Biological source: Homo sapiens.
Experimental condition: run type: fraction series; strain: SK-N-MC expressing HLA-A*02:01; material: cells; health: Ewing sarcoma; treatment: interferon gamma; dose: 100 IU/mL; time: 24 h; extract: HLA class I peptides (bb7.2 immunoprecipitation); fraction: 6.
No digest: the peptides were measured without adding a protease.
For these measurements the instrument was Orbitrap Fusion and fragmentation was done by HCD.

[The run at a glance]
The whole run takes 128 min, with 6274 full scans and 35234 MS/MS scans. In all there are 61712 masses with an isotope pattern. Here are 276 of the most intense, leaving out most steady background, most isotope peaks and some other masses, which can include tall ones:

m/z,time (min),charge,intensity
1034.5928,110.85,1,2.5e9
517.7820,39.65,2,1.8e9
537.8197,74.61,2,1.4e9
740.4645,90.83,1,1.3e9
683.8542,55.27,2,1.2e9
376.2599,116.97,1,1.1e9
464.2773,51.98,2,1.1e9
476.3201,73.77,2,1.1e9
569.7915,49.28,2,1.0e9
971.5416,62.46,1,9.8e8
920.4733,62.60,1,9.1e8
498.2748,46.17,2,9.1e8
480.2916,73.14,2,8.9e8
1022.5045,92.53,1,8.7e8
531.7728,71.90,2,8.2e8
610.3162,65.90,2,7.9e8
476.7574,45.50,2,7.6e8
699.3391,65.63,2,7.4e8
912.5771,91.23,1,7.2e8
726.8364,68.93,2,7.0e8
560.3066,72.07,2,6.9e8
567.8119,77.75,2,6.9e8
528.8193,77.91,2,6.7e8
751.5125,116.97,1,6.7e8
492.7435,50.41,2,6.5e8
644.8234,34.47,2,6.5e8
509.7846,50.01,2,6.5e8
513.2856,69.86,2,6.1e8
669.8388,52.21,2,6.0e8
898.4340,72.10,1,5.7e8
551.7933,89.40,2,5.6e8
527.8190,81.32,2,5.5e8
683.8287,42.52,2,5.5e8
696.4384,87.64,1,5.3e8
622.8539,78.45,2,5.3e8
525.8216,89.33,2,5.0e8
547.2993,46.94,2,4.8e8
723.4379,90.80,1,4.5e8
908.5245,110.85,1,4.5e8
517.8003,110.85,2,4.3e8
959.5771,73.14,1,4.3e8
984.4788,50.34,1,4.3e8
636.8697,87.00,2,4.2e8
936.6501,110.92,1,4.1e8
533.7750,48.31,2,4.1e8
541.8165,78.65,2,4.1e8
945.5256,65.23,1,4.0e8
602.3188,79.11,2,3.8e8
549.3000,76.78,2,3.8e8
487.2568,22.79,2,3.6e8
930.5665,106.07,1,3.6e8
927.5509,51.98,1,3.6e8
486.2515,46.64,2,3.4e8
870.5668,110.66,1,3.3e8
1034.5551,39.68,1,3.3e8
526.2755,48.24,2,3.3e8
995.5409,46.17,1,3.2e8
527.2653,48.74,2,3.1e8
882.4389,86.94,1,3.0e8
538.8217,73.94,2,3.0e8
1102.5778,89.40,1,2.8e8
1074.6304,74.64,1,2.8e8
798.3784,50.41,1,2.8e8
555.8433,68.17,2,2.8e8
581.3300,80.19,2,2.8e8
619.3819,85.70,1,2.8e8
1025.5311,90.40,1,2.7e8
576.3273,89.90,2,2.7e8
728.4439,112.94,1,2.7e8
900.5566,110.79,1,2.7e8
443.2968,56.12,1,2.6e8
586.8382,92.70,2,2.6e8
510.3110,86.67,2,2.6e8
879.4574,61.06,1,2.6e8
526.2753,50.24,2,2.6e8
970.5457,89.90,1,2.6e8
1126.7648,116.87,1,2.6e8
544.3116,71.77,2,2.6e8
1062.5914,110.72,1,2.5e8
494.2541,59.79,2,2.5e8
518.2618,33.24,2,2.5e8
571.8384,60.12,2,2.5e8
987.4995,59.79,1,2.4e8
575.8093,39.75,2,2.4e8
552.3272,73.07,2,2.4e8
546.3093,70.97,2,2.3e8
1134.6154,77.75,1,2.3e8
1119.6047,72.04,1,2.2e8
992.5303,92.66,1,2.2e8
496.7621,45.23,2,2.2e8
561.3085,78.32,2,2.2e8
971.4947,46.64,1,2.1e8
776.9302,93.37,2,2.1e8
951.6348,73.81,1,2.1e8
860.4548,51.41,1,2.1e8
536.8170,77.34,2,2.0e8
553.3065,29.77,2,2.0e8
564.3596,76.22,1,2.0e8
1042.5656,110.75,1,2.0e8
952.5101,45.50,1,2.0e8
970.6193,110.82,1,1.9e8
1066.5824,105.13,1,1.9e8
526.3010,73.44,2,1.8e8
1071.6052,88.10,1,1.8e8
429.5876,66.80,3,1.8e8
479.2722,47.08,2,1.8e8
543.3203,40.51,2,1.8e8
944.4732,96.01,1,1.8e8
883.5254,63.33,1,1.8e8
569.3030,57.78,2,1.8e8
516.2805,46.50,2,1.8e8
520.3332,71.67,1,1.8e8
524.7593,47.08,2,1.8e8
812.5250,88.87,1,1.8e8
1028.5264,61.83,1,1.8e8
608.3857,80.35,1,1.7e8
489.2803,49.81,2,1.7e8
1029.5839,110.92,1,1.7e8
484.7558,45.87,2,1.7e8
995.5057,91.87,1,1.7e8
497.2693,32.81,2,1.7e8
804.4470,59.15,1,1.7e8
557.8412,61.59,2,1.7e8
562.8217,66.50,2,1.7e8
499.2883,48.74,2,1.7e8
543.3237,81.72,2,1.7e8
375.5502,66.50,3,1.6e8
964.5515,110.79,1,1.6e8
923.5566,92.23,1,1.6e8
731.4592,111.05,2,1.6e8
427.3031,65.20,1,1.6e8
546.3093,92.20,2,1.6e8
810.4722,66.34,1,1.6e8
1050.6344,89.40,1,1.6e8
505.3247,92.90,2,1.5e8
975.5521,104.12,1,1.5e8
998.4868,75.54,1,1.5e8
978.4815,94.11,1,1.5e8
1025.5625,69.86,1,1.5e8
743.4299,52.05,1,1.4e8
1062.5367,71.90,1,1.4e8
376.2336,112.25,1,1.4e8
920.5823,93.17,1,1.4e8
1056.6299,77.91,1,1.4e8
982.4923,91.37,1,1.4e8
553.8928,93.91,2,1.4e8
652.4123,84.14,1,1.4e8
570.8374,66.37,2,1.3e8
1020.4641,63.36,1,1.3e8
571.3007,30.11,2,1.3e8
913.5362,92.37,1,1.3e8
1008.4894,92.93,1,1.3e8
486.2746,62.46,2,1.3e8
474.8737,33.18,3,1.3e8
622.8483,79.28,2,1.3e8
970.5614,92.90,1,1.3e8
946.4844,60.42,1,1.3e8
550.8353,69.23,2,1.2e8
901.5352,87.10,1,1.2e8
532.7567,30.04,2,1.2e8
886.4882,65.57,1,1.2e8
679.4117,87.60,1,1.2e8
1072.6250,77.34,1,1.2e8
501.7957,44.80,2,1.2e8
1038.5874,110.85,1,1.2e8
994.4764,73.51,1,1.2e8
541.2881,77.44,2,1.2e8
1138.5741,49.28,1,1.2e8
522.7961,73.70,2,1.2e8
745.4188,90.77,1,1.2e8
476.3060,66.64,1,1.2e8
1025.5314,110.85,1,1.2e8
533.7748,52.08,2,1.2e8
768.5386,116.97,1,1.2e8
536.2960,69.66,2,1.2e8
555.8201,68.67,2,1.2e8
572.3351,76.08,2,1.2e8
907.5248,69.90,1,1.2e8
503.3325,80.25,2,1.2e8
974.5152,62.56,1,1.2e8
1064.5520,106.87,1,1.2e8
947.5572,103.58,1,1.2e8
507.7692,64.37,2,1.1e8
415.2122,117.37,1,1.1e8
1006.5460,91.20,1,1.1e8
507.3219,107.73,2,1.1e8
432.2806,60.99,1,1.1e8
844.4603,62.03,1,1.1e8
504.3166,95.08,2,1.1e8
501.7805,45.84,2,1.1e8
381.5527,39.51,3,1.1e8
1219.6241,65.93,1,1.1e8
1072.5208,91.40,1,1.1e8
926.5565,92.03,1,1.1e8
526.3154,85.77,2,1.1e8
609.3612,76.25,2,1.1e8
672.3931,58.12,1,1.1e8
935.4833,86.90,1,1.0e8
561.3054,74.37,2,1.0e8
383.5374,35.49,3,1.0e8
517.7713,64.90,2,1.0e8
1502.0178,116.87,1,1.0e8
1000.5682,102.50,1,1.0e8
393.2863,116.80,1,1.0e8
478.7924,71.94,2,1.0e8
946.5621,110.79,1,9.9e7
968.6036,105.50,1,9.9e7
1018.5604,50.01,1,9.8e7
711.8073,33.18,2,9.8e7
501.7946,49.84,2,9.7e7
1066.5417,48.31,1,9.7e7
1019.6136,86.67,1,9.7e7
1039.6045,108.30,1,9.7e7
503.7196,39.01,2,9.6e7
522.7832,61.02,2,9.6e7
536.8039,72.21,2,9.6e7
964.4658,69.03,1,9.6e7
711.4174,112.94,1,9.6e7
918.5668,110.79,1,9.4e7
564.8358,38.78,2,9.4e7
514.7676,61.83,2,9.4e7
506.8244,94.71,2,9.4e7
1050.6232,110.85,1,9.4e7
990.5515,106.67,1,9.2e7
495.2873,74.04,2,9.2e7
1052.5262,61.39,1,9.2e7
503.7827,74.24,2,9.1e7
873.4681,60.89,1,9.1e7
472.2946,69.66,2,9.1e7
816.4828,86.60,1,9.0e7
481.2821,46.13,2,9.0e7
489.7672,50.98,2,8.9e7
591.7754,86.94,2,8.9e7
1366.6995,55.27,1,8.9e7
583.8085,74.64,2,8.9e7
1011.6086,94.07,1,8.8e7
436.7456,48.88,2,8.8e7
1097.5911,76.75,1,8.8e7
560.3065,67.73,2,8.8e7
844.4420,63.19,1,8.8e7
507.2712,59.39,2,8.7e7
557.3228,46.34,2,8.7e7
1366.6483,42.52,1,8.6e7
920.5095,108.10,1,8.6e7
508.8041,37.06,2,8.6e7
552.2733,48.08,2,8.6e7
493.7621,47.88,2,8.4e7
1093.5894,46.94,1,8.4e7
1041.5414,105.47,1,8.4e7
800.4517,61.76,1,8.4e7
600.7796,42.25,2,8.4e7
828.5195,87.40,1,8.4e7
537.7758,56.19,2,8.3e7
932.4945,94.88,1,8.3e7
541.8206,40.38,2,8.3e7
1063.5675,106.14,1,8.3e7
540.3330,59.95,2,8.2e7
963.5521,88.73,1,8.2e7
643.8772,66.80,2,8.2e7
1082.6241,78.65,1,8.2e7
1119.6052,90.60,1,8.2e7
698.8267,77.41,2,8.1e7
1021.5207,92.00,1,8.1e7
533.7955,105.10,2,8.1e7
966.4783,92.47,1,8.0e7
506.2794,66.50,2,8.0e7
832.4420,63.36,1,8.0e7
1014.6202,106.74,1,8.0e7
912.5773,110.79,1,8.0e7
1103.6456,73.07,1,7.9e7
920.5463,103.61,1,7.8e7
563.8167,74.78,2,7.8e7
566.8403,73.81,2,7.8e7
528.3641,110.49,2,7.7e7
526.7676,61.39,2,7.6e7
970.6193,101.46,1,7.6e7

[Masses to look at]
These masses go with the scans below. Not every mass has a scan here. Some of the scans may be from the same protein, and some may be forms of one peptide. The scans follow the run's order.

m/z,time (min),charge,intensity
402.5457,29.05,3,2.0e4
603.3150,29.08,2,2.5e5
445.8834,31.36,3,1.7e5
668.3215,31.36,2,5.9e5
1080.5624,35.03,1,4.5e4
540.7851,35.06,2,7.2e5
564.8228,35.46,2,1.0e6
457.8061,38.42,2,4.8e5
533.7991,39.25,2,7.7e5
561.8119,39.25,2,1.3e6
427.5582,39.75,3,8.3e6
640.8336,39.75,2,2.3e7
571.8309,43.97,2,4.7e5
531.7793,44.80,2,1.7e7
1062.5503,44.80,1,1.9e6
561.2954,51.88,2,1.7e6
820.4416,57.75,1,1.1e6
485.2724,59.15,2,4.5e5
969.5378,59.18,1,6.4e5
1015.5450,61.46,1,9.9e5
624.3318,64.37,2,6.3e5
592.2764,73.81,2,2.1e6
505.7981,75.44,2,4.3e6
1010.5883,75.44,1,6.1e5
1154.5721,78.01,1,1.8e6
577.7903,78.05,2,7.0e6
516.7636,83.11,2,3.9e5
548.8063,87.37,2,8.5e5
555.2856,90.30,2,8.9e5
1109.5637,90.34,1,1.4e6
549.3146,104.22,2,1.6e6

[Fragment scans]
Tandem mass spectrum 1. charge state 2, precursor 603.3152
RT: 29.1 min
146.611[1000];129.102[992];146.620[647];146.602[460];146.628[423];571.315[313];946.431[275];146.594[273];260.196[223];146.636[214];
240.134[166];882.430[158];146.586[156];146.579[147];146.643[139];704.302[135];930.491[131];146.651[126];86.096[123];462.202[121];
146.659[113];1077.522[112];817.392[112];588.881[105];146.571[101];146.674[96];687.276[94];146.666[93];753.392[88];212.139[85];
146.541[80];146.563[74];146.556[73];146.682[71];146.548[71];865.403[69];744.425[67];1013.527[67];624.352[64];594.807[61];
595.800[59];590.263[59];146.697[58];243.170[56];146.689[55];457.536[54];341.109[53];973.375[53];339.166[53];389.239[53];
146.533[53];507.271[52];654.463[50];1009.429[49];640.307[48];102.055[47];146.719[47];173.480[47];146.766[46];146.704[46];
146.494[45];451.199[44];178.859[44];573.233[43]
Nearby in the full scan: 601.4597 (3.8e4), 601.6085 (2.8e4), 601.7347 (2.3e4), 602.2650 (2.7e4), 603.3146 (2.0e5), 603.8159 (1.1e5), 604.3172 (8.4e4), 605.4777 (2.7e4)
Fragment annotation:
ion	m/z
y2 +KL	260.196
y3 +E	389.239
y6 +QNL	744.425
y8 +AD	930.491
y9 +M(ox)	1077.522
b4	462.202
b5 +Q	590.263
b6 +N	704.302
b7 +L	817.392
b8 +E	946.431
y2-NH3	243.170
y9-CH4SO	1013.527
b2-CH4SO	212.139
b5-NH3	573.233
b6-CH4SO	640.307
b6-NH3	687.276
b7-CH4SO	753.392
b8-CH4SO	882.430
parent-CH4SO++	571.315
parent-NH3++	594.807
imm. L/I	86.096
imm. E	102.055
Proposed sequence: KM(ox)ADQNLEKL [very strong]
Protein: Vesicle transport protein USE1 (USE1, Q9NZ43)

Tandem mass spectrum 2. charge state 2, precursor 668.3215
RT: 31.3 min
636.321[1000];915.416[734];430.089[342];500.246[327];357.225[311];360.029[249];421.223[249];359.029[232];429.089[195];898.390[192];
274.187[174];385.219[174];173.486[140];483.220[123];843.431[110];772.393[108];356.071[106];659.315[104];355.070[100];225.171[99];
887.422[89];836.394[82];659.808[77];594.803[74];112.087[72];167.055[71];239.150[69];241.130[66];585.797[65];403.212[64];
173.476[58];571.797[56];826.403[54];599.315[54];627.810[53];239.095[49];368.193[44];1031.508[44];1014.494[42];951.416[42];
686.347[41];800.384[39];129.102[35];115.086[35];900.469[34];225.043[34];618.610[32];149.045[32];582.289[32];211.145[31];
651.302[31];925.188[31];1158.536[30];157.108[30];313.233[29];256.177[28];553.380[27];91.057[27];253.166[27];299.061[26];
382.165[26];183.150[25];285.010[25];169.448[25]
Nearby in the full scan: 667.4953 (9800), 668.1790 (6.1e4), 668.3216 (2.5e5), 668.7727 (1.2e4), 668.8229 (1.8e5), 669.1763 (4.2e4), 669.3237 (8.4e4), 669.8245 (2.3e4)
Fragment annotation:
ion	m/z
y3 +VRM(ox)	421.223
y7	836.394
y8 +D	951.416
b3 +RLD	385.219
b4 +D	500.246
b5 +V	599.315
b6 +S	686.347
b7 +N	800.384
b8 +D	915.416
b9 +V	1014.494
b10++ +R	585.797
y3-H2O	403.212
b2-NH3	253.166
b3-NH3	368.193
b4-NH3	483.220
b5-NH3	582.289
b8-NH3	898.390
a3	357.225
a7	772.393
a8	887.422
parent-CH4SO++	636.321
parent-H2O++	659.315
parent-NH3++	659.808
imm. R-NH3	112.087
Proposed sequence: RLDDVSNDVRM(ox) [very strong]
Protein: Dynein axonemal assembly factor 5 (DNAAF5, Q86Y56)

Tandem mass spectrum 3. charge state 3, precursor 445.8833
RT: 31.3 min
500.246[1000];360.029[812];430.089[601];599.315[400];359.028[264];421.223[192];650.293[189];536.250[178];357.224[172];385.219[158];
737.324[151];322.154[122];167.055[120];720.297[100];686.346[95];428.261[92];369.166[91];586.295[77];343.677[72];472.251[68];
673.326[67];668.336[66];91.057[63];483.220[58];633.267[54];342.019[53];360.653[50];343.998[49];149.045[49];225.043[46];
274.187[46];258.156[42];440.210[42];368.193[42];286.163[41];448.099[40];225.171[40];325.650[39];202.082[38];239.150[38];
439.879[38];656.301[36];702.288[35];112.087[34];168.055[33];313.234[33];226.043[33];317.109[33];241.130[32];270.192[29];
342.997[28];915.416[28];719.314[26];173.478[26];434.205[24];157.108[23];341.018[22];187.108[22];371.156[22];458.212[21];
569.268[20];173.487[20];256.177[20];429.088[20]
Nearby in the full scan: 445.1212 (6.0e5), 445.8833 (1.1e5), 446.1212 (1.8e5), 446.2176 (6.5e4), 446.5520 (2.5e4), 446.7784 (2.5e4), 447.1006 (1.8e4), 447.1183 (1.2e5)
Same neutral mass as scan 2, in a different charge state and at about the same time. Recurring here: that scan's b3, b4, b5, b6, b8 and y3.
Fragment annotation:
ion	m/z
y2 +RM(ox)	322.154
y3 +V	421.223
y4 +D	536.250
y5 +N	650.293
y5++	325.650
y6 +S	737.324
y6++	369.166
b2 +RL	270.192
b3 +D	385.219
b4 +D	500.246
b5 +V	599.315
b6 +S	686.346
b6++	343.677
b8 +ND	915.416
b8++	458.212
y2-CH4SO	258.156
y5-CH4SO	586.295
y5-NH3	633.267
y6-CH4SO	673.326
y6-H2O	719.314
y6-NH3	720.297
y6-NH3++	360.653
b3-NH3	368.193
b4-NH3	483.220
b6-H2O	668.336
a3	357.224
a4	472.251
parent-H2O+++	439.879
parent-NH3+++	440.210
int(VS)	187.108
int(SN)	202.082
int(VR)	256.177
int(SND)	317.109
imm. R-NH3	112.087
Proposed sequence: RLDDVSNDVRM(ox) [very strong]
Protein: Dynein axonemal assembly factor 5 (DNAAF5, Q86Y56)

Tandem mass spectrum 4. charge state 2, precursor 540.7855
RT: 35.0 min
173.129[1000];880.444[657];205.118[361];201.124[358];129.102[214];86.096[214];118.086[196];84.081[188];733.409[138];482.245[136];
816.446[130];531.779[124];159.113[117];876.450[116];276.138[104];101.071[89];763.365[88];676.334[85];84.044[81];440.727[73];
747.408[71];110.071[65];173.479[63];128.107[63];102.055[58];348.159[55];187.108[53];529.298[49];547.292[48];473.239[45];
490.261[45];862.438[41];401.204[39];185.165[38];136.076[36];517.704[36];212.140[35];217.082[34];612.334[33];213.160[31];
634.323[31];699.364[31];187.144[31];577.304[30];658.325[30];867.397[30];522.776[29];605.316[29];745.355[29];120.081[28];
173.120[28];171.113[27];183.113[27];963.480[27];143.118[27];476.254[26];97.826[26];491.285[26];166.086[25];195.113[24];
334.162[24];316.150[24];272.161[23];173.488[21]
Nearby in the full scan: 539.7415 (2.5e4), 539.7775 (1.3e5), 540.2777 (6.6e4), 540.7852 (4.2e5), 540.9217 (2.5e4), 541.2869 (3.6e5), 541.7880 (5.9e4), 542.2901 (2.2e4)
Fragment annotation:
ion	m/z
y1 +V	118.086
y2 +S	205.118
y3 +E	334.162
y6 +TGL	605.316
y7 +K	733.409
y8 +M(ox)	880.444
y8++	440.727
y9++ +V	490.261
b2 +TV	201.124
b3 +M(ox)	348.159
b4 +K	476.254
b5 +T	577.304
b6 +G	634.323
b7 +L	747.408
b8 +E	876.450
b9 +S	963.480
b9++	482.245
y2-H2O	187.108
y3-H2O	316.150
y8-CH4SO	816.446
y8-H2O	862.438
b2-H2O	183.113
b9-H2O++	473.239
a2	173.129
parent-H2O++	531.779
int(GL-CO)	143.118
int(GL)	171.113
int(ES)	217.082
int(TGL)	272.161
int(M(ox)K)	276.138
int(TGLE)	401.204
imm. E-H2O	84.044
imm. K-NH3	84.081
imm. L/I	86.096
imm. E	102.055
Proposed sequence: TVM(ox)KTGLESV [very strong]
Protein: Ryanodine receptor 2 (RYR2, Q92736)

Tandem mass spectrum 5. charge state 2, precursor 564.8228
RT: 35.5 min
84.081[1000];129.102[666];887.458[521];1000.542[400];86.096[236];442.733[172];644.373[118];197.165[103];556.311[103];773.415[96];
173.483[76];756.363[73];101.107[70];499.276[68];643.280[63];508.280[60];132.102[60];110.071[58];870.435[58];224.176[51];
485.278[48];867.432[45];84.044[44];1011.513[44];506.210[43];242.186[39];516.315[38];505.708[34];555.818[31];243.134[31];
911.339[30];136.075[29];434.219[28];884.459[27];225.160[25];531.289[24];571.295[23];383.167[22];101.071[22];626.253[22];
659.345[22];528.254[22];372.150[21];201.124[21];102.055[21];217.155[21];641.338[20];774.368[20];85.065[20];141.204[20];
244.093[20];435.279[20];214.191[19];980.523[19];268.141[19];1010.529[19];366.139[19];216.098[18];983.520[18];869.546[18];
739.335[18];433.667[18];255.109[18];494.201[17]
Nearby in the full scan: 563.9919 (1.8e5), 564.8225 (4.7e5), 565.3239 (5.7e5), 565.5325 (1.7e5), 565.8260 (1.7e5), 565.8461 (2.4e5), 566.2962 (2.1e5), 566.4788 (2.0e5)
Fragment annotation:
ion	m/z
y1 +L	132.102
y4 +RDI	516.315
y5 +Q	644.373
y6 +E	773.415
y7 +N	887.458
y8 +L	1000.542
b2 +KL	242.186
b7	884.459
b7++	442.733
b8++ +I	499.276
y7-NH3	870.435
y8-NH3	983.520
b2-H2O	224.176
b2-NH3	225.160
b7-NH3	867.432
b7-NH3++	434.219
b8-NH3	980.523
a1	101.107
a2	214.191
parent-H2O++	555.818
parent-NH3++	556.311
int(NE-CO)	216.098
int(NE)	244.093
int(NEQ)	372.150
int(NEQR)	528.254
imm. E-H2O	84.044
imm. K-NH3	84.081
imm. L/I	86.096
imm. Q	101.071
imm. E	102.055
Proposed sequence: KLNEQRDIL [very strong]
Protein: THAP domain-containing protein 11 (THAP11, Q96EK4)

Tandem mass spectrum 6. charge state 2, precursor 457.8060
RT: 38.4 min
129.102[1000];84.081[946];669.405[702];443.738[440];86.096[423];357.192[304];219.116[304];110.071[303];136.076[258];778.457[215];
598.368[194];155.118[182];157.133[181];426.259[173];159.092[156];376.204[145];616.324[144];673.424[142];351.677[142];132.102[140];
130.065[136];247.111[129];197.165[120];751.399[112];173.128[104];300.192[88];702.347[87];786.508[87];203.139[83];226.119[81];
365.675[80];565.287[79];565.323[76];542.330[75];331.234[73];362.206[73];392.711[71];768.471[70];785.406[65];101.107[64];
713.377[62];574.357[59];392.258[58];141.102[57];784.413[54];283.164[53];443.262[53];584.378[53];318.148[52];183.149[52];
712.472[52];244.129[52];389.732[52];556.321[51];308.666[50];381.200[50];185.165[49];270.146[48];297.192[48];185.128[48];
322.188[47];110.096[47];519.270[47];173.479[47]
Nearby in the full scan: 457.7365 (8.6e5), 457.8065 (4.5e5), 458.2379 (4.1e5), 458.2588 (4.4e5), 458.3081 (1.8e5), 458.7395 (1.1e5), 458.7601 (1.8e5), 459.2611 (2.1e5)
Fragment annotation:
ion	m/z
y1 +L	132.102
y2 +A	203.139
y3 +K	331.234
y6 +GSV	574.357
y7 +V	673.424
y8 +L	786.508
b6	584.378
b7 +K	712.472
b8++ +A	392.258
y2-H2O	185.128
a1	101.107
imm. K-NH3	84.081
imm. L/I	86.096
Proposed sequence: KLVGSVKAL [strong]
Protein: Pleckstrin homology domain-containing family M member 1 (PLEKHM1, Q9Y4G2)

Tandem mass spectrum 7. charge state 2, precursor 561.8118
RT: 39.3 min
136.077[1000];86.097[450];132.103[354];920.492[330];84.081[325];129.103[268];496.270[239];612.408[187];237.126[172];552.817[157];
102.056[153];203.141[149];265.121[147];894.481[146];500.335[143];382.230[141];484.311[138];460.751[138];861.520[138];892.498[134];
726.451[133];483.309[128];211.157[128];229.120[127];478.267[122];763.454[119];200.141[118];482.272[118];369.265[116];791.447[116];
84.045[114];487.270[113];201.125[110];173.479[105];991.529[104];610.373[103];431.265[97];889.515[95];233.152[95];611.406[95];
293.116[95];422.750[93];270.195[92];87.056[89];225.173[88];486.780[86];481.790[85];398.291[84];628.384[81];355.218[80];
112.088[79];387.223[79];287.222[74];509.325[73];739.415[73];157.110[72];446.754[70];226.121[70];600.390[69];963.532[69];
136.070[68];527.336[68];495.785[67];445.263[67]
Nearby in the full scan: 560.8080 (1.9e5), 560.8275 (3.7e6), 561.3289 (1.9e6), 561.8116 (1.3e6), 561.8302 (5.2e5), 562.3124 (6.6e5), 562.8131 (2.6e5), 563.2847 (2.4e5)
Fragment annotation:
ion	m/z
y1 +L	132.103
y2 +A	203.141
b2 +RL	270.195
b3 +K	398.291
b4 +E	527.336
b5 +T	628.384
b6 +Y	791.447
b7 +E	920.492
b7++	460.751
b8 +A	991.529
b8++	496.270
b4-H2O	509.325
b5-H2O	610.373
b6-H2O++	387.223
a5	600.390
a6	763.454
a7	892.498
a8	963.532
parent-H2O++	552.817
imm. E-H2O	84.045
imm. K-NH3	84.081
imm. L/I	86.097
imm. E	102.056
imm. R-NH3	112.088
imm. Y	136.077
Proposed sequence: RLKETYEAL [very strong]
Protein: Structural maintenance of chromosomes protein 2 (SMC2, O95347)

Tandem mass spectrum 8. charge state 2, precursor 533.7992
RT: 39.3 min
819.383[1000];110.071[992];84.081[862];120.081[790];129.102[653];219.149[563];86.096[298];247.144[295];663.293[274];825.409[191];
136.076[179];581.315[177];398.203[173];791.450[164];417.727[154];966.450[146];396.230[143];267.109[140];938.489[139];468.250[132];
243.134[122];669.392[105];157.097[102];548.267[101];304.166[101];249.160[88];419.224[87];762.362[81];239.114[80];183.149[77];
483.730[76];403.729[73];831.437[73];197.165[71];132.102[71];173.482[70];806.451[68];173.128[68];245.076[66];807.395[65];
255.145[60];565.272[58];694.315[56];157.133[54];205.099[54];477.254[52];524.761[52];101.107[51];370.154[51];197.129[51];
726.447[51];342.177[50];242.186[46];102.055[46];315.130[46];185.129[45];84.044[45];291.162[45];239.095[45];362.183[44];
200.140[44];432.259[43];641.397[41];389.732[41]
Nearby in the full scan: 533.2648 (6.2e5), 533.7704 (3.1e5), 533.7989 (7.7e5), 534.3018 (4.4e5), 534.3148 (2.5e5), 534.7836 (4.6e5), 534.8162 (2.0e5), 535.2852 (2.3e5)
Fragment annotation:
ion	m/z
y1 +L	132.102
y3 +HE	398.203
y7	825.409
y8 +L	938.489
b2 +KL	242.186
b6	669.392
b7 +H	806.451
b7++	403.729
b8++ +E	468.250
y2-H2O	243.134
y4-H2O++	247.144
y5-H2O++	304.166
y7-H2O	807.395
a1	101.107
a6	641.397
int(AEN)	315.130
imm. E-H2O	84.044
imm. K-NH3	84.081
imm. L/I	86.096
imm. E	102.055
imm. H	110.071
Proposed sequence: KLAENIHEL [very strong]
Protein: Ryanodine receptor 2 (RYR2, Q92736) (or a close relative)

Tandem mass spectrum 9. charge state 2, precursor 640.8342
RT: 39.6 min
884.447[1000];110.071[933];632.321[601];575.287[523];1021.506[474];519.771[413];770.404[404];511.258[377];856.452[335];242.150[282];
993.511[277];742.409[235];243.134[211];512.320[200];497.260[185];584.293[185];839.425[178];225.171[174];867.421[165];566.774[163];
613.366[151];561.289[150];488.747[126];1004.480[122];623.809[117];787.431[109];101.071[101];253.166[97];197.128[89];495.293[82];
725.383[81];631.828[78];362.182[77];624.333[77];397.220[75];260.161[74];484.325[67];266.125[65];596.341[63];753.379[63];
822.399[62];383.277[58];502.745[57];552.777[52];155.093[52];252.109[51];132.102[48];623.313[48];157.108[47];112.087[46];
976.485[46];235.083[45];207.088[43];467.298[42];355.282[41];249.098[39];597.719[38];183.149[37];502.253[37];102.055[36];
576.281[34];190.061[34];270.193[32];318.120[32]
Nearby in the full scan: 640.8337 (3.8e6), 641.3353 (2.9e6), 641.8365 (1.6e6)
Fragment annotation:
ion	m/z
y1 +L	132.102
y2 +Q	260.161
y3 +H	397.220
y4 +N	511.258
b2 +RL	270.193
b3 +L	383.277
b4 +E	512.320
b6 +EE	770.404
b7 +N	884.447
b8 +H	1021.506
b9++ +Q	575.287
y2-H2O	242.150
y2-NH3	243.134
b2-NH3	253.166
b4-NH3	495.293
b5-NH3	624.333
b6-NH3	753.379
b7-NH3	867.421
b8-NH3	1004.480
b8-H2O++	502.253
b8-NH3++	502.745
b9-NH3++	566.774
a3	355.282
a4	484.325
a6	742.409
a7	856.452
a8	993.511
parent-H2O++	631.828
parent-NH3++	632.321
int(NH)	252.109
int(HQ)	266.125
imm. Q	101.071
imm. E	102.055
imm. H	110.071
imm. R-NH3	112.087
Proposed sequence: RLLEEENHQL [very strong]
Protein: Huntingtin-associated protein 1 (HAP1, P54257)

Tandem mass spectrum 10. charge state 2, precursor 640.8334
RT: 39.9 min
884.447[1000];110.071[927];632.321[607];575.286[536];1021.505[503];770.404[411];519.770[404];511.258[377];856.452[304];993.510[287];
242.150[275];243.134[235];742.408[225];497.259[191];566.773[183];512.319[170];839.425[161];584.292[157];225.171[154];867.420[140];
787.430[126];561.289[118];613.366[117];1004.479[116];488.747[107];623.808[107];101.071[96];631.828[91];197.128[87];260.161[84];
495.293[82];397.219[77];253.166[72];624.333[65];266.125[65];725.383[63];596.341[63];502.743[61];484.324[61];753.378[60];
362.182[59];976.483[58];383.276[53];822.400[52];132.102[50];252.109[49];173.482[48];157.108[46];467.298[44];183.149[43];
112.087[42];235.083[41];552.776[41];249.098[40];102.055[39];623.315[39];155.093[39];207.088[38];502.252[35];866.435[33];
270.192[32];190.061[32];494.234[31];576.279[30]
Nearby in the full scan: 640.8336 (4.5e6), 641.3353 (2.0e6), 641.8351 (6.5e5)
Same precursor as scan 9 and at about the same time. Shared peaks include scan 9's b6, b7, b8, b9++, y1, y2, y3 and y4.
Fragment annotation:
ion	m/z
y1 +L	132.102
y2 +Q	260.161
y3 +H	397.219
y4 +N	511.258
b2 +RL	270.192
b3 +L	383.276
b4 +E	512.319
b6 +EE	770.404
b7 +N	884.447
b8 +H	1021.505
b9++ +Q	575.286
y2-H2O	242.150
y2-NH3	243.134
y4-NH3	494.234
b2-NH3	253.166
b4-NH3	495.293
b5-NH3	624.333
b6-NH3	753.378
b7-H2O	866.435
b7-NH3	867.420
b8-NH3	1004.479
b8-H2O++	502.252
b8-NH3++	502.743
b9-NH3++	566.773
a4	484.324
a6	742.408
a7	856.452
a8	993.510
parent-H2O++	631.828
parent-NH3++	632.321
int(NH)	252.109
int(HQ)	266.125
imm. Q	101.071
imm. E	102.055
imm. H	110.071
imm. R-NH3	112.087
Proposed sequence: RLLEEENHQL [very strong]
Protein: Huntingtin-associated protein 1 (HAP1, P54257)

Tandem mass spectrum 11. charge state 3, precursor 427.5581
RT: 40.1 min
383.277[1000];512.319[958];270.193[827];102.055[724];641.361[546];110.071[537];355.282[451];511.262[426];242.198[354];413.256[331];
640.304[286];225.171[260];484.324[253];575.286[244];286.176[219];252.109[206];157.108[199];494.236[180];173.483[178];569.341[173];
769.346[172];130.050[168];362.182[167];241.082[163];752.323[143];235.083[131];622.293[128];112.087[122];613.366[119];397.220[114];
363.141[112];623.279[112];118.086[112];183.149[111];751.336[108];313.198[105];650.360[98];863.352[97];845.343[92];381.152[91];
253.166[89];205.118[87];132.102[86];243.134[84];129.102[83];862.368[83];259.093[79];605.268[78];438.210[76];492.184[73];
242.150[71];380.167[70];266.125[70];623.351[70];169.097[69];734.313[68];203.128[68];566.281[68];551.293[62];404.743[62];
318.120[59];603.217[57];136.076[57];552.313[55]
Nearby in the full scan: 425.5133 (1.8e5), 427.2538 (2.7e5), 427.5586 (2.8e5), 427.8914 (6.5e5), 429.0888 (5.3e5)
The same neutral mass as scan 10, at another charge and at about the same time. The peaks in common include that scan's b2, b3, b4, b9++, y1, y3 and y4.
Fragment annotation:
ion	m/z
y1 +L	132.102
y3 +HQ	397.220
y4 +N	511.262
y5 +E	640.304
y6 +E	769.346
b2 +RL	270.193
b3 +L	383.277
b4 +E	512.319
b5 +E	641.361
b9++	575.286
y2-H2O	242.150
y2-NH3	243.134
y4-NH3	494.236
y5-H2O	622.293
y5-NH3	623.279
y6-H2O	751.336
y6-NH3	752.323
b2-NH3	253.166
b5-H2O	623.351
b9-H2O++	566.281
a2	242.198
a3	355.282
a4	484.324
a5	613.366
int(EE-H2O)	241.082
int(NH)	252.109
int(EE)	259.093
int(HQ)	266.125
int(ENH-H2O)	363.141
int(NHQ)	380.167
int(ENH)	381.152
imm. E	102.055
imm. H	110.071
imm. R-NH3	112.087
Proposed sequence: RLLEEENHQL [very strong]
Protein: Huntingtin-associated protein 1 (HAP1, P54257)

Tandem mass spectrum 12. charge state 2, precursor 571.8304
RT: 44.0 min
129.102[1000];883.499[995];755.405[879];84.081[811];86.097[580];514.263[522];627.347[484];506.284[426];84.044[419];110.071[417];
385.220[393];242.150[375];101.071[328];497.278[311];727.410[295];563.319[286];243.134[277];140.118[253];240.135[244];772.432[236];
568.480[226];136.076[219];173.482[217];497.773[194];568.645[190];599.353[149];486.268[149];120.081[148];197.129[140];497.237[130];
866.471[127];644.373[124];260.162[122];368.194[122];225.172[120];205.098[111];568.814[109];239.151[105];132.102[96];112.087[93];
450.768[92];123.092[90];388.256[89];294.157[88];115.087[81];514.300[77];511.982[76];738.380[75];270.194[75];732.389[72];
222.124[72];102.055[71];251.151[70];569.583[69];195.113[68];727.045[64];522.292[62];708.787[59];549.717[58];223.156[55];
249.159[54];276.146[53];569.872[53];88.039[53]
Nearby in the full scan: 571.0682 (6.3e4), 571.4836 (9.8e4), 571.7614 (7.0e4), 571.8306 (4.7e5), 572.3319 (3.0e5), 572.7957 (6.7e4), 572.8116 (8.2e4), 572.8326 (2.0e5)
Fragment annotation:
ion	m/z
y1 +L	132.102
y2 +Q	260.162
y3 +K	388.256
b2 +RL	270.194
b3 +D	385.220
b4 +E	514.263
b5 +L	627.347
b6 +Q	755.405
b7 +K	883.499
b8++ +Q	506.284
y2-H2O	242.150
y2-NH3	243.134
b3-NH3	368.194
b4-NH3	497.237
b6-NH3	738.380
b7-NH3	866.471
b8-H2O++	497.278
b8-NH3++	497.773
a4	486.268
a5	599.353
a6	727.410
parent-NH3++	563.319
imm. E-H2O	84.044
imm. K-NH3	84.081
imm. L/I	86.097
imm. D	88.039
imm. Q	101.071
imm. E	102.055
imm. R-NH3	112.087
Proposed sequence: RLDELQKQL [very strong]
Protein: SMC5-SMC6 complex localization factor protein 2 (SLF2, Q8IX21)

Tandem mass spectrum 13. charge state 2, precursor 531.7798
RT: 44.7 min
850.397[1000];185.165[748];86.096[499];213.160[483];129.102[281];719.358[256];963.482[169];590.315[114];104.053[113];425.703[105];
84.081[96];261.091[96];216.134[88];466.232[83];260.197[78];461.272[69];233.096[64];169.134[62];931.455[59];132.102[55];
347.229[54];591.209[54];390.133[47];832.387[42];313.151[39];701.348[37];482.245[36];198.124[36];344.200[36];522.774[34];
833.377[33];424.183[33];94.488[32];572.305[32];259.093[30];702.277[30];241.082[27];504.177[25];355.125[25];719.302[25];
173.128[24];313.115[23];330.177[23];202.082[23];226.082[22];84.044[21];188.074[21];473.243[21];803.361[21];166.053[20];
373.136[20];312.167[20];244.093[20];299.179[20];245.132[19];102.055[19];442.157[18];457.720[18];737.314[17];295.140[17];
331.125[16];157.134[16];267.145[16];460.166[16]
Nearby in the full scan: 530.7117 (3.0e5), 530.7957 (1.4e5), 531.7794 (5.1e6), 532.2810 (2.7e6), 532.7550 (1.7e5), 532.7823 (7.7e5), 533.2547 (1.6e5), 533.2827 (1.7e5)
Fragment annotation:
ion	m/z
y1 +L	132.102
y2 +K	260.197
y3 +S	347.229
y4 +N	461.272
y5 +E	590.315
y6 +E	719.358
y7 +M	850.397
y7++	425.703
y8 +L	963.482
y8++	482.245
b2 +VL	213.160
b3 +M	344.200
b4 +E	473.243
b7 +ENS	803.361
b8 +K	931.455
b8++	466.232
y5-H2O	572.305
y6-H2O	701.348
y7-H2O	832.387
y7-NH3	833.377
b8-NH3++	457.720
a2	185.165
parent-H2O++	522.774
int(SK-H2O)	198.124
int(NS)	202.082
int(SK)	216.134
int(EN-H2O)	226.082
int(ME-CO)	233.096
int(EE-H2O)	241.082
int(EN)	244.093
int(LM)	245.132
int(EE)	259.093
int(ME)	261.091
int(NSK-H2O)	312.167
int(ENS-H2O)	313.115
int(NSK)	330.177
int(ENS)	331.125
int(EEN-H2O)	355.125
int(EEN)	373.136
int(MEE)	390.133
int(EENS)	460.166
int(MEEN)	504.177
imm. E-H2O	84.044
imm. K-NH3	84.081
imm. L/I	86.096
imm. E	102.055
imm. M	104.053
Proposed sequence: VLMEENSKL [very strong]
Protein: Huntingtin-associated protein 1 (HAP1, P54257)

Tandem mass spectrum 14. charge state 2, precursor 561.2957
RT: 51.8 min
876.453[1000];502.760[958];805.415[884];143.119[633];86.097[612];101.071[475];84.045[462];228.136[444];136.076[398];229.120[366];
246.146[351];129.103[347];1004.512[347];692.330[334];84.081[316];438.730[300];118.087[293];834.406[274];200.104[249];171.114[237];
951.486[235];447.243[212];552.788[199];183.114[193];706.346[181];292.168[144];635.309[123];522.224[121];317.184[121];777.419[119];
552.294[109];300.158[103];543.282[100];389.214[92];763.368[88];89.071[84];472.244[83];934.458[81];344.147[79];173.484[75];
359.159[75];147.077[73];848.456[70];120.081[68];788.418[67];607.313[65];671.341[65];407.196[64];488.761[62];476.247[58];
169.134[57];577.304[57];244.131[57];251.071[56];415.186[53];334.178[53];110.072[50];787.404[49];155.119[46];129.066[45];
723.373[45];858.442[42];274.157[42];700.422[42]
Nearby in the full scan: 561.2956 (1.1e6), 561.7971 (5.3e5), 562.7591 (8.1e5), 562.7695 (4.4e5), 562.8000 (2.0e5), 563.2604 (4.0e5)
Fragment annotation:
ion	m/z
y1 +V	118.087
y2 +Q	246.146
y3 +A	317.184
y7	788.418
y8 +Y	951.486
y8++	476.247
b2 +GI	171.114
b3 +Y	334.178
b5 +KD	577.304
b6 +D	692.330
b7 +I	805.415
b8 +A	876.453
b8++	438.730
b9 +Q	1004.512
b9++	502.760
y2-H2O	228.136
y2-NH3	229.120
y3-NH3	300.158
y8-NH3	934.458
b7-H2O	787.404
b8-H2O	858.442
a2	143.119
a7	777.419
a8	848.456
parent-H2O++	552.294
parent-NH3++	552.788
int(AQ)	200.104
int(KD)	244.131
int(YK)	292.168
int(DDI)	344.147
int(KDD)	359.159
int(YKD)	407.196
int(DDIA)	415.186
int(KDDI)	472.244
int(YKDD)	522.224
imm. Q-NH3	84.045
imm. K-NH3	84.081
imm. L/I	86.097
imm. Q	101.071
imm. Y	136.076
Proposed sequence: GIYKDDIAQV [very strong]
Protein: Transcription elongation factor SPT5 (SUPT5H, O00267)

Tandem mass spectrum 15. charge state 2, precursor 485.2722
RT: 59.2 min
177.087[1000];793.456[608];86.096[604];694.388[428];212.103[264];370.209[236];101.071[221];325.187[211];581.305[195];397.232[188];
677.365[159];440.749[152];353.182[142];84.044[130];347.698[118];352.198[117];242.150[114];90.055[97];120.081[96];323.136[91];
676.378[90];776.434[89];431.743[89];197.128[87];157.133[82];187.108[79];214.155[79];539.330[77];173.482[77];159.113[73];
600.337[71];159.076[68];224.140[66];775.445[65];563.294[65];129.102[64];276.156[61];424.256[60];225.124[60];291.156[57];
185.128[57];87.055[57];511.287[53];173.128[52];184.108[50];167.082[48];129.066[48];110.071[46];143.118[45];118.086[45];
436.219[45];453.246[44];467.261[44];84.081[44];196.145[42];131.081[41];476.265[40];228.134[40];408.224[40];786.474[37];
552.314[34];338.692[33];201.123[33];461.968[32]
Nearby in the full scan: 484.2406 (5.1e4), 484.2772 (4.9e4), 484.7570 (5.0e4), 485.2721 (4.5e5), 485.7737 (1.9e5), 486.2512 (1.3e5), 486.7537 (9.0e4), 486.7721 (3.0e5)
Fragment annotation:
ion	m/z
y1 +A	90.055
y2 +S	177.087
y3 +V	276.156
y6 +PNL	600.337
b2 +QL	242.150
b3 +Q	370.209
b4 +P	467.261
b5 +N	581.305
b6 +L	694.388
b7 +V	793.456
y2-H2O	159.076
b2-H2O	224.140
b2-NH3	225.124
b3-H2O	352.198
b3-NH3	353.182
b5-H2O	563.294
b6-H2O	676.378
b6-NH3	677.365
b7-H2O	775.445
b7-NH3	776.434
a1	101.071
a2	214.155
parent-H2O++	476.265
int(VS-CO)	159.113
int(PN-CO)	184.108
int(VS)	187.108
int(PN)	212.103
int(NL)	228.134
int(PNL)	325.187
int(PNLV)	424.256
int(LQPN)	453.246
int(PNLVS)	511.287
imm. Q-NH3	84.044
imm. L/I	86.096
imm. N	87.055
Proposed sequence: QLQPNLVSA [very strong]
Protein: THAP domain-containing protein 11 (THAP11, Q96EK4)

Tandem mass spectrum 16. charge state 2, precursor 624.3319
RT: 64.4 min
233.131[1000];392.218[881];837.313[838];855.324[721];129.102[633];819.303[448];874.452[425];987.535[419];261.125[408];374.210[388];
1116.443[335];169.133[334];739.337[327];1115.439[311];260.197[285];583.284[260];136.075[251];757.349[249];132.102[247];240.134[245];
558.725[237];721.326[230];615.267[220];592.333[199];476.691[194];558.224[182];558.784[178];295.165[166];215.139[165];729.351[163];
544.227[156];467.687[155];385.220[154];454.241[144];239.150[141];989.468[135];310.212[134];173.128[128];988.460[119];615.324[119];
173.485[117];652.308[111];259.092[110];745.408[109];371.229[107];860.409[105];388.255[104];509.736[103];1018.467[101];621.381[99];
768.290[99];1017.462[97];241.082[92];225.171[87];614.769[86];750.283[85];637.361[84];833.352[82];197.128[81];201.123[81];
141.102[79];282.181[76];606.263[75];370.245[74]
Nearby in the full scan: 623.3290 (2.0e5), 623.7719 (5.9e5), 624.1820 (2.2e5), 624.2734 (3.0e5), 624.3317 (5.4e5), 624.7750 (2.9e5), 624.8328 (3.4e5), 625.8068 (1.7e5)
Fragment annotation:
ion	m/z
y1 +L	132.102
y2 +K	260.197
y3 +Q	388.255
y6 +EEV	745.408
y7 +E	874.452
y8 +I	987.535
b2 +M(ox)L	261.125
b3 +I	374.210
b7	860.409
b8 +Q	988.460
b9++ +K	558.784
y3-H2O	370.245
y3-NH3	371.229
b2-CH4SO	197.128
b3-CH4SO	310.212
a2	233.131
parent-CH4SO++	592.333
parent-H2O++	615.324
b8 isotope	989.468
Proposed sequence: M(ox)LIEEEVQKL [very strong]
Protein: Ubiquitin carboxyl-terminal hydrolase isozyme L5 (UCHL5, Q9Y5K5)

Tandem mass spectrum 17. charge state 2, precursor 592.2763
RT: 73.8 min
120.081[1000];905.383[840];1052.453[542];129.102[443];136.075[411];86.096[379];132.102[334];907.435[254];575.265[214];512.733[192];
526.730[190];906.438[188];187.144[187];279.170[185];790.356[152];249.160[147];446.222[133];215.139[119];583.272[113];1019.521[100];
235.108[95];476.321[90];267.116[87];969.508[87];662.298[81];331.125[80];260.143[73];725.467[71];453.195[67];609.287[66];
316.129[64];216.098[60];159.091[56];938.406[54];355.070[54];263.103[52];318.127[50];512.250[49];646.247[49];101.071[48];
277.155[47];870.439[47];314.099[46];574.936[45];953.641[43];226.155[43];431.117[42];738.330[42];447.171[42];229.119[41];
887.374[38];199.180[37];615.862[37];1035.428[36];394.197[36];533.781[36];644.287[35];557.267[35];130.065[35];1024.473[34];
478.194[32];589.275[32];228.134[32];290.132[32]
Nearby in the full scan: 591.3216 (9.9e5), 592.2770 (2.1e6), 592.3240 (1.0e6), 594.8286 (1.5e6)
Fragment annotation:
ion	m/z
y1 +L	132.102
y2 +F	279.170
y3 +D	394.197
y5 +SQ	609.287
y6 +E	738.330
b2 +KM	260.143
b3 +W	446.222
b4 +E	575.265
b5 +S	662.298
b6 +Q	790.356
b7 +D	905.383
b7++	453.195
b8 +F	1052.453
b8++	526.730
b5-H2O	644.287
b7-H2O	887.374
b8-NH3	1035.428
parent-H2O++	583.272
int(SQ)	216.098
int(DF-CO)	235.108
int(DF)	263.103
int(MW-CO)	290.132
int(WE)	316.129
int(MW)	318.127
int(SQD)	331.125
int(MWE)	447.171
int(SQDF)	478.194
imm. L/I	86.096
imm. Q	101.071
imm. F	120.081
imm. W	159.091
Proposed sequence: KMWESQDFL [very strong]
Protein: Uncharacterized protein C20orf96 (C20orf96, Q9NUD7)

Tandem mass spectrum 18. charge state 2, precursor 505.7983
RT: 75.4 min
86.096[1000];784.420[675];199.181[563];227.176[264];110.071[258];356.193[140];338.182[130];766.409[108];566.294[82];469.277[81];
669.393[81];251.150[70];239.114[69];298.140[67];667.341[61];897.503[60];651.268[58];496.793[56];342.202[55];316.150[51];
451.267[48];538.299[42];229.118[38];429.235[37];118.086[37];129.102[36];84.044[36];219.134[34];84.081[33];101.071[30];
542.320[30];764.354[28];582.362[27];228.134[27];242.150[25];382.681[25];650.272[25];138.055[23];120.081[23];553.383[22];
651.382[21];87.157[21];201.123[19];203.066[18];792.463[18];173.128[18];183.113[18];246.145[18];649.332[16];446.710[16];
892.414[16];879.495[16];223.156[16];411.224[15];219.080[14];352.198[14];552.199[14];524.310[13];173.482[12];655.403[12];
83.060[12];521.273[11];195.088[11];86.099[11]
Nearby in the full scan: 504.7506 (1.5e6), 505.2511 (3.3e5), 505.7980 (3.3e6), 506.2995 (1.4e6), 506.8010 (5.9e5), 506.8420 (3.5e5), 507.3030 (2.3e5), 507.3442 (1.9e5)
Fragment annotation:
ion	m/z
y1 +V	118.086
y2 +T	219.134
y3 +H	356.193
y4 +L	469.277
y5 +L	582.362
y6 +S	669.393
y7 +D	784.420
y8 +I	897.503
b2 +LI	227.176
b3 +D	342.202
b4 +S	429.235
b5 +L	542.320
b6 +L	655.403
b7 +H	792.463
y2-H2O	201.123
y3-H2O	338.182
y4-H2O	451.267
y6-H2O	651.382
y7-H2O	766.409
y8-H2O	879.495
b4-H2O	411.224
b5-H2O	524.310
a2	199.181
parent-H2O++	496.793
int(DS)	203.066
int(LH-CO)	223.156
int(ID)	229.118
int(HT)	239.114
int(LH)	251.150
int(IDS-H2O)	298.140
int(IDS)	316.150
int(LHT)	352.198
imm. L/I	86.096
imm. H	110.071
Proposed sequence: LIDSLLHTV [very strong]
Protein: Ryanodine receptor 2 (RYR2, Q92736)

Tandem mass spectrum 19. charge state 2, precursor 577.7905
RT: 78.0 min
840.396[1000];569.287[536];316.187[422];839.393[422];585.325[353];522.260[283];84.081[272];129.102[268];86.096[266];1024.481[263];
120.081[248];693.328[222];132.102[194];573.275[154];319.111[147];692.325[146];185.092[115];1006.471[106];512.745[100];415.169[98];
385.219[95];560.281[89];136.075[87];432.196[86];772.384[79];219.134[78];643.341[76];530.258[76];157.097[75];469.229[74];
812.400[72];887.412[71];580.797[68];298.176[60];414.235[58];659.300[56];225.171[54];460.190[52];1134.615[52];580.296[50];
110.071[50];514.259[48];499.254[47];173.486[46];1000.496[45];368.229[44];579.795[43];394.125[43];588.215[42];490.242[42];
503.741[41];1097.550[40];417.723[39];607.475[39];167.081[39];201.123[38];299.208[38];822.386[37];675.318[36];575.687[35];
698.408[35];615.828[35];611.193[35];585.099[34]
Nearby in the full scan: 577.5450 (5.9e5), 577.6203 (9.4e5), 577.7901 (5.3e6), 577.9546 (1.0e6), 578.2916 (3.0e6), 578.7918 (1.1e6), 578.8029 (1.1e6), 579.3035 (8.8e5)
Fragment annotation:
ion	m/z
y1 +L	132.102
y2 +S	219.134
y3 +P	316.187
b3 +KGI	299.208
b4 +D	414.235
b6 +YD	692.325
b7 +F	839.393
y2-H2O	201.123
y3-H2O	298.176
int(DYD)	394.125
imm. K-NH3	84.081
imm. L/I	86.096
imm. F	120.081
imm. Y	136.075
Proposed sequence: KGIDYDFPSL [very strong]
Protein: MKI67 FHA domain-interacting nucleolar phosphoprotein (NIFK, Q9BYG3)

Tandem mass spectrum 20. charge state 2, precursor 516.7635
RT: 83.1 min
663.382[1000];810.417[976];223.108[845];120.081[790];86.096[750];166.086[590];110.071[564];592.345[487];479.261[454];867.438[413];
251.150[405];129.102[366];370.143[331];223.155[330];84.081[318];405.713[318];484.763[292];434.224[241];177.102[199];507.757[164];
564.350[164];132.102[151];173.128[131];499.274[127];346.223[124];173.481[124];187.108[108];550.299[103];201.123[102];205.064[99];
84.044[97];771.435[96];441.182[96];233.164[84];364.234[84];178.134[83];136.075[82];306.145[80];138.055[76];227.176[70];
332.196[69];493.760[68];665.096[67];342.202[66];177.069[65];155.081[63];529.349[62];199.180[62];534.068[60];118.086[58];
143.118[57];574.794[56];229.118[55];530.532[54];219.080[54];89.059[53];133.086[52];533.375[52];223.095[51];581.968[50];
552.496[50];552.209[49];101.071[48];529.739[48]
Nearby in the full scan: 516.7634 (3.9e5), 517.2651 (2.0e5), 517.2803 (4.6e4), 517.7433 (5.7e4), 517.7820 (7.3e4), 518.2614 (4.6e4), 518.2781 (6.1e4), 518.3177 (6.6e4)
Fragment annotation:
ion	m/z
y1 +F	166.086
y2 +G	223.108
y3 +M(ox)	370.143
y4 +A	441.182
b2 +HL	251.150
b3 +L	364.234
b4 +D	479.261
b5 +I	592.345
b6 +A	663.382
b6++	332.196
b7 +M(ox)	810.417
b7++	405.713
b8 +G	867.438
b8++	434.224
y3-CH4SO	306.145
b3-H2O	346.223
a2	223.155
a5	564.350
parent-CH4SO++	484.763
parent-H2O++	507.757
int(M(ox)G-CO)	177.069
int(LL-CO)	199.180
int(LD-CO)	201.123
int(M(ox)G)	205.064
int(AM(ox))	219.080
int(LL)	227.176
int(LD)	229.118
int(LLD)	342.202
imm. L/I	86.096
imm. H	110.071
imm. F	120.081
Proposed sequence: HLLDIAM(ox)GF [very strong]
Protein: Ryanodine receptor 2 (RYR2, Q92736) (or a close relative)

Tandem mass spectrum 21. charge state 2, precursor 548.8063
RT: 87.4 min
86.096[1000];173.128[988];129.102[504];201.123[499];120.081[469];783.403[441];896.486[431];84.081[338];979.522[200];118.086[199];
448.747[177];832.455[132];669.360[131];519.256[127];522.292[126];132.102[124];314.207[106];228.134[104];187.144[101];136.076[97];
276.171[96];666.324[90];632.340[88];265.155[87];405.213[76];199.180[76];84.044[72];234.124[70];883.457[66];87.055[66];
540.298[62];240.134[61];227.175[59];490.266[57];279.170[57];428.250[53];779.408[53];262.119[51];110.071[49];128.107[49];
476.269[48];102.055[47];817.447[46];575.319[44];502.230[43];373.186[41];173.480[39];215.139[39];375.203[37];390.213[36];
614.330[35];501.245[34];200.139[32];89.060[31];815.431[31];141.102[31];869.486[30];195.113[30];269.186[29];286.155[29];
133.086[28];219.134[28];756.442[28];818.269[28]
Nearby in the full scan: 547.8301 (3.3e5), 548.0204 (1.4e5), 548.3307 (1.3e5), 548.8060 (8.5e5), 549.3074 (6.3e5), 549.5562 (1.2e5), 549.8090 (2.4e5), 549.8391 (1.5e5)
Fragment annotation:
ion	m/z
y1 +V	118.086
y2 +F	265.155
y4 +KE	522.292
y5 +F	669.360
y6 +N	783.403
y7 +I	896.486
y7++	448.747
b2 +SL	201.123
b3 +I	314.207
b4 +N	428.250
b5 +F	575.319
b7 +KE	832.455
b8 +F	979.522
b8++	490.266
b7-NH3	815.431
a2	173.128
int(LI-CO)	199.180
int(IN-CO)	200.139
int(LI)	227.175
int(IN)	228.134
int(NF-CO)	234.124
int(NF)	262.119
int(FK)	276.171
int(INF)	375.203
int(NFK)	390.213
int(FKE)	405.213
int(NFKE)	519.256
imm. E-H2O	84.044
imm. K-NH3	84.081
imm. L/I	86.096
imm. N	87.055
imm. E	102.055
imm. F	120.081
Proposed sequence: SLINFKEFV [very strong]
Protein: TBC1 domain family member 9B (TBC1D9B, Q66K14)

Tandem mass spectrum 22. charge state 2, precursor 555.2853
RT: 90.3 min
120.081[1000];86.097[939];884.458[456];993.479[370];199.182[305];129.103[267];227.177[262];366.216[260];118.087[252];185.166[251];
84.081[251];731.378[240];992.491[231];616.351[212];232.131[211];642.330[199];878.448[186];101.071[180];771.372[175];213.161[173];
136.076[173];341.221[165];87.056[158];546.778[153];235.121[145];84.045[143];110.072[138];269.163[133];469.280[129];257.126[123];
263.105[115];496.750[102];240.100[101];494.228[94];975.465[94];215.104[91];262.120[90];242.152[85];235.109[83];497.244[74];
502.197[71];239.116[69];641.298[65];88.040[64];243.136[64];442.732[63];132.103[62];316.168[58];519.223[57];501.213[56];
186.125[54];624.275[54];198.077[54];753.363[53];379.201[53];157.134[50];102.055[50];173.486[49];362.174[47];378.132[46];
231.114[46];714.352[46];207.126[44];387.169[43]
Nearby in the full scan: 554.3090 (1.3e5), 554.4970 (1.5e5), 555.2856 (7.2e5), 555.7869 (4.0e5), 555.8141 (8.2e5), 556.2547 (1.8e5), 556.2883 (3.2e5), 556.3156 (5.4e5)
Fragment annotation:
ion	m/z
y1 +V	118.087
y2 +N	232.131
y3 +F	379.201
y4 +D	494.228
y5 +F	641.298
b2 +VL	213.161
b3 +Q	341.221
b4 +Q	469.280
b5 +F	616.351
b6 +D	731.378
b7 +F	878.448
b8 +N	992.491
y2-NH3	215.104
y3-NH3	362.174
y5-NH3	624.275
y8-NH3	993.479
b6-NH3	714.352
b8-NH3	975.465
a2	185.166
parent-NH3++	546.778
int(FD-CO)	235.109
int(LQ)	242.152
int(QQ)	257.126
int(FN)	262.120
int(FD)	263.105
int(QQFD)	519.223
imm. Q-NH3	84.045
imm. L/I	86.097
imm. N	87.056
imm. D	88.040
imm. Q	101.071
imm. F	120.081
Proposed sequence: VLQQFDFNV [very strong]
Protein: SPATS2-like protein (SPATS2L, Q9NUQ6)
Apparently also in the isolation window: LLLEFEPHL/2 at m/z 555.81, with y1 132.103, b2 227.177, y2 269.163, y3 366.216, y5 642.330, y6 771.372, y7 884.458

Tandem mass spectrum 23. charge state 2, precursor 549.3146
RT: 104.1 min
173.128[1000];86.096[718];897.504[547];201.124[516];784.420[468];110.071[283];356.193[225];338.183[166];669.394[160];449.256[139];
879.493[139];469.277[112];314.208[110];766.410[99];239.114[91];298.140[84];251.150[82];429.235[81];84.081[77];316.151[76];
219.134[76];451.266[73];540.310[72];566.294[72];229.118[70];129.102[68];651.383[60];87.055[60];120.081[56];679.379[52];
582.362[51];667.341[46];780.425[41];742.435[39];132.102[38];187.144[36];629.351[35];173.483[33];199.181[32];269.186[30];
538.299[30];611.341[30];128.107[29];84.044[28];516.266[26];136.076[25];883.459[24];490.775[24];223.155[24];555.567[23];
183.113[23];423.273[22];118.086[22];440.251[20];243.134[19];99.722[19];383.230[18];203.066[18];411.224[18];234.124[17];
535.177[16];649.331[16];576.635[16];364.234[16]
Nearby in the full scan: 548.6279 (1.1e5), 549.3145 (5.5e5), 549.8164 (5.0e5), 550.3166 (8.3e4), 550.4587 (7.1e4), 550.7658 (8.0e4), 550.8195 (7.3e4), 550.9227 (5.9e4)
Relative to scan 18, this peptide measures about 87.03 Da heavier. The peaks in common include that scan's y1, y2, y3, y4, y5, y6, y7 and y8. Moved by the same mass: scan 18's b2 to 314.208 (b3 here), b3 to 429.235 (b4 here), b4 to 516.266 (b5 here), b5 to 629.351 (b6 here), b6 to 742.435 (b7 here).
Fragment annotation:
ion	m/z
y1 +V	118.086
y2 +T	219.134
y3 +H	356.193
y4 +L	469.277
y5 +L	582.362
y6 +S	669.394
y7 +D	784.420
y8 +I	897.504
y8++	449.256
b2 +SL	201.124
b3 +I	314.208
b4 +D	429.235
b5 +S	516.266
b6 +L	629.351
b7 +L	742.435
b8 +H	879.493
b8++	440.251
b9++ +T	490.775
y3-H2O	338.183
y4-H2O	451.266
y6-H2O	651.383
y7-H2O	766.410
b2-H2O	183.113
b4-H2O	411.224
b6-H2O	611.341
a2	173.128
parent-H2O++	540.310
int(DS)	203.066
int(LH-CO)	223.155
int(ID)	229.118
int(HT)	239.114
int(LH)	251.150
int(IDS-H2O)	298.140
int(IDS)	316.151
int(LLH)	364.234
imm. L/I	86.096
imm. H	110.071
Proposed sequence: SLIDSLLHTV [very strong]
Protein: Ryanodine receptor 2 (RYR2, Q92736)

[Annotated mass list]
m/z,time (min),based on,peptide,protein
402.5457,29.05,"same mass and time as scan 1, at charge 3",KM(ox)ADQNLEKL,USE1
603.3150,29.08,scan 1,KM(ox)ADQNLEKL,USE1
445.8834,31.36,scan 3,RLDDVSNDVRM(ox),DNAAF5
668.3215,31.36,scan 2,RLDDVSNDVRM(ox),DNAAF5
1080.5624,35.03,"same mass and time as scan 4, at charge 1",TVM(ox)KTGLESV,RYR2
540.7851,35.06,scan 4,TVM(ox)KTGLESV,RYR2
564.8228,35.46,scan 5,KLNEQRDIL,THAP11
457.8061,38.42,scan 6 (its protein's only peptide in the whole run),KLVGSVKAL,PLEKHM1 (rests on one peptide)
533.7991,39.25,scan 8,KLAENIHEL,RYR2 (or a close relative)
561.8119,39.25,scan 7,RLKETYEAL,SMC2
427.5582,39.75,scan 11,RLLEEENHQL,HAP1
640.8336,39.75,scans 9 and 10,RLLEEENHQL,HAP1
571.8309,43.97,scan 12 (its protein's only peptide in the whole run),RLDELQKQL,SLF2 (rests on one peptide)
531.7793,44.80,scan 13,VLMEENSKL,HAP1
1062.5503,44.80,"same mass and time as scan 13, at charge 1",VLMEENSKL,HAP1
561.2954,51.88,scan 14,GIYKDDIAQV,SUPT5H
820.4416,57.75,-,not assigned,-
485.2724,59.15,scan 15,QLQPNLVSA,THAP11
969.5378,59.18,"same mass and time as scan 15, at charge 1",QLQPNLVSA,THAP11
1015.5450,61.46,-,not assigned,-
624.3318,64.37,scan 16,M(ox)LIEEEVQKL,UCHL5
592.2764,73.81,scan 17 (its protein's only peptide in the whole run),KMWESQDFL,C20orf96 (rests on one peptide)
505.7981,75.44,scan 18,LIDSLLHTV,RYR2
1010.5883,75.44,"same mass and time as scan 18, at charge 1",LIDSLLHTV,RYR2
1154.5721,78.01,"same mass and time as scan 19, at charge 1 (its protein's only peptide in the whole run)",KGIDYDFPSL,NIFK (rests on one peptide)
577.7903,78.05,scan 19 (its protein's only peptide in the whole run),KGIDYDFPSL,NIFK (rests on one peptide)
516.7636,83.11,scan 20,HLLDIAM(ox)GF,RYR2 (or a close relative)
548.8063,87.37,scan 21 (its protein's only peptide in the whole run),SLINFKEFV,TBC1D9B (rests on one peptide)
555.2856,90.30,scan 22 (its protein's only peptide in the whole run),VLQQFDFNV,SPATS2L (rests on one peptide)
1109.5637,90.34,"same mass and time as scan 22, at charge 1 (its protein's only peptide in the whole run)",VLQQFDFNV,SPATS2L (rests on one peptide)
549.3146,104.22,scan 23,SLIDSLLHTV,RYR2

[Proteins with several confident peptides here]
- Scans 4, 8, 18, 20 and 23: 5 peptides of Ryanodine receptor 2 (RYR2, Q92736). These scans cover residues 884-892, 2543-2552, 3044-3053 and 4742-4750 of its 4967 residues. 2 of the peptides could also come from a close relative.
- Scans 5 and 15: 2 peptides of THAP domain-containing protein 11 (THAP11, Q96EK4). These scans cover residues 144-152 and 260-268 of its 314 residues.
- Scans 9, 10, 11 and 13: 2 peptides of Huntingtin-associated protein 1 (HAP1, P54257). These scans cover residues 220-228 and 322-331 of its 671 residues.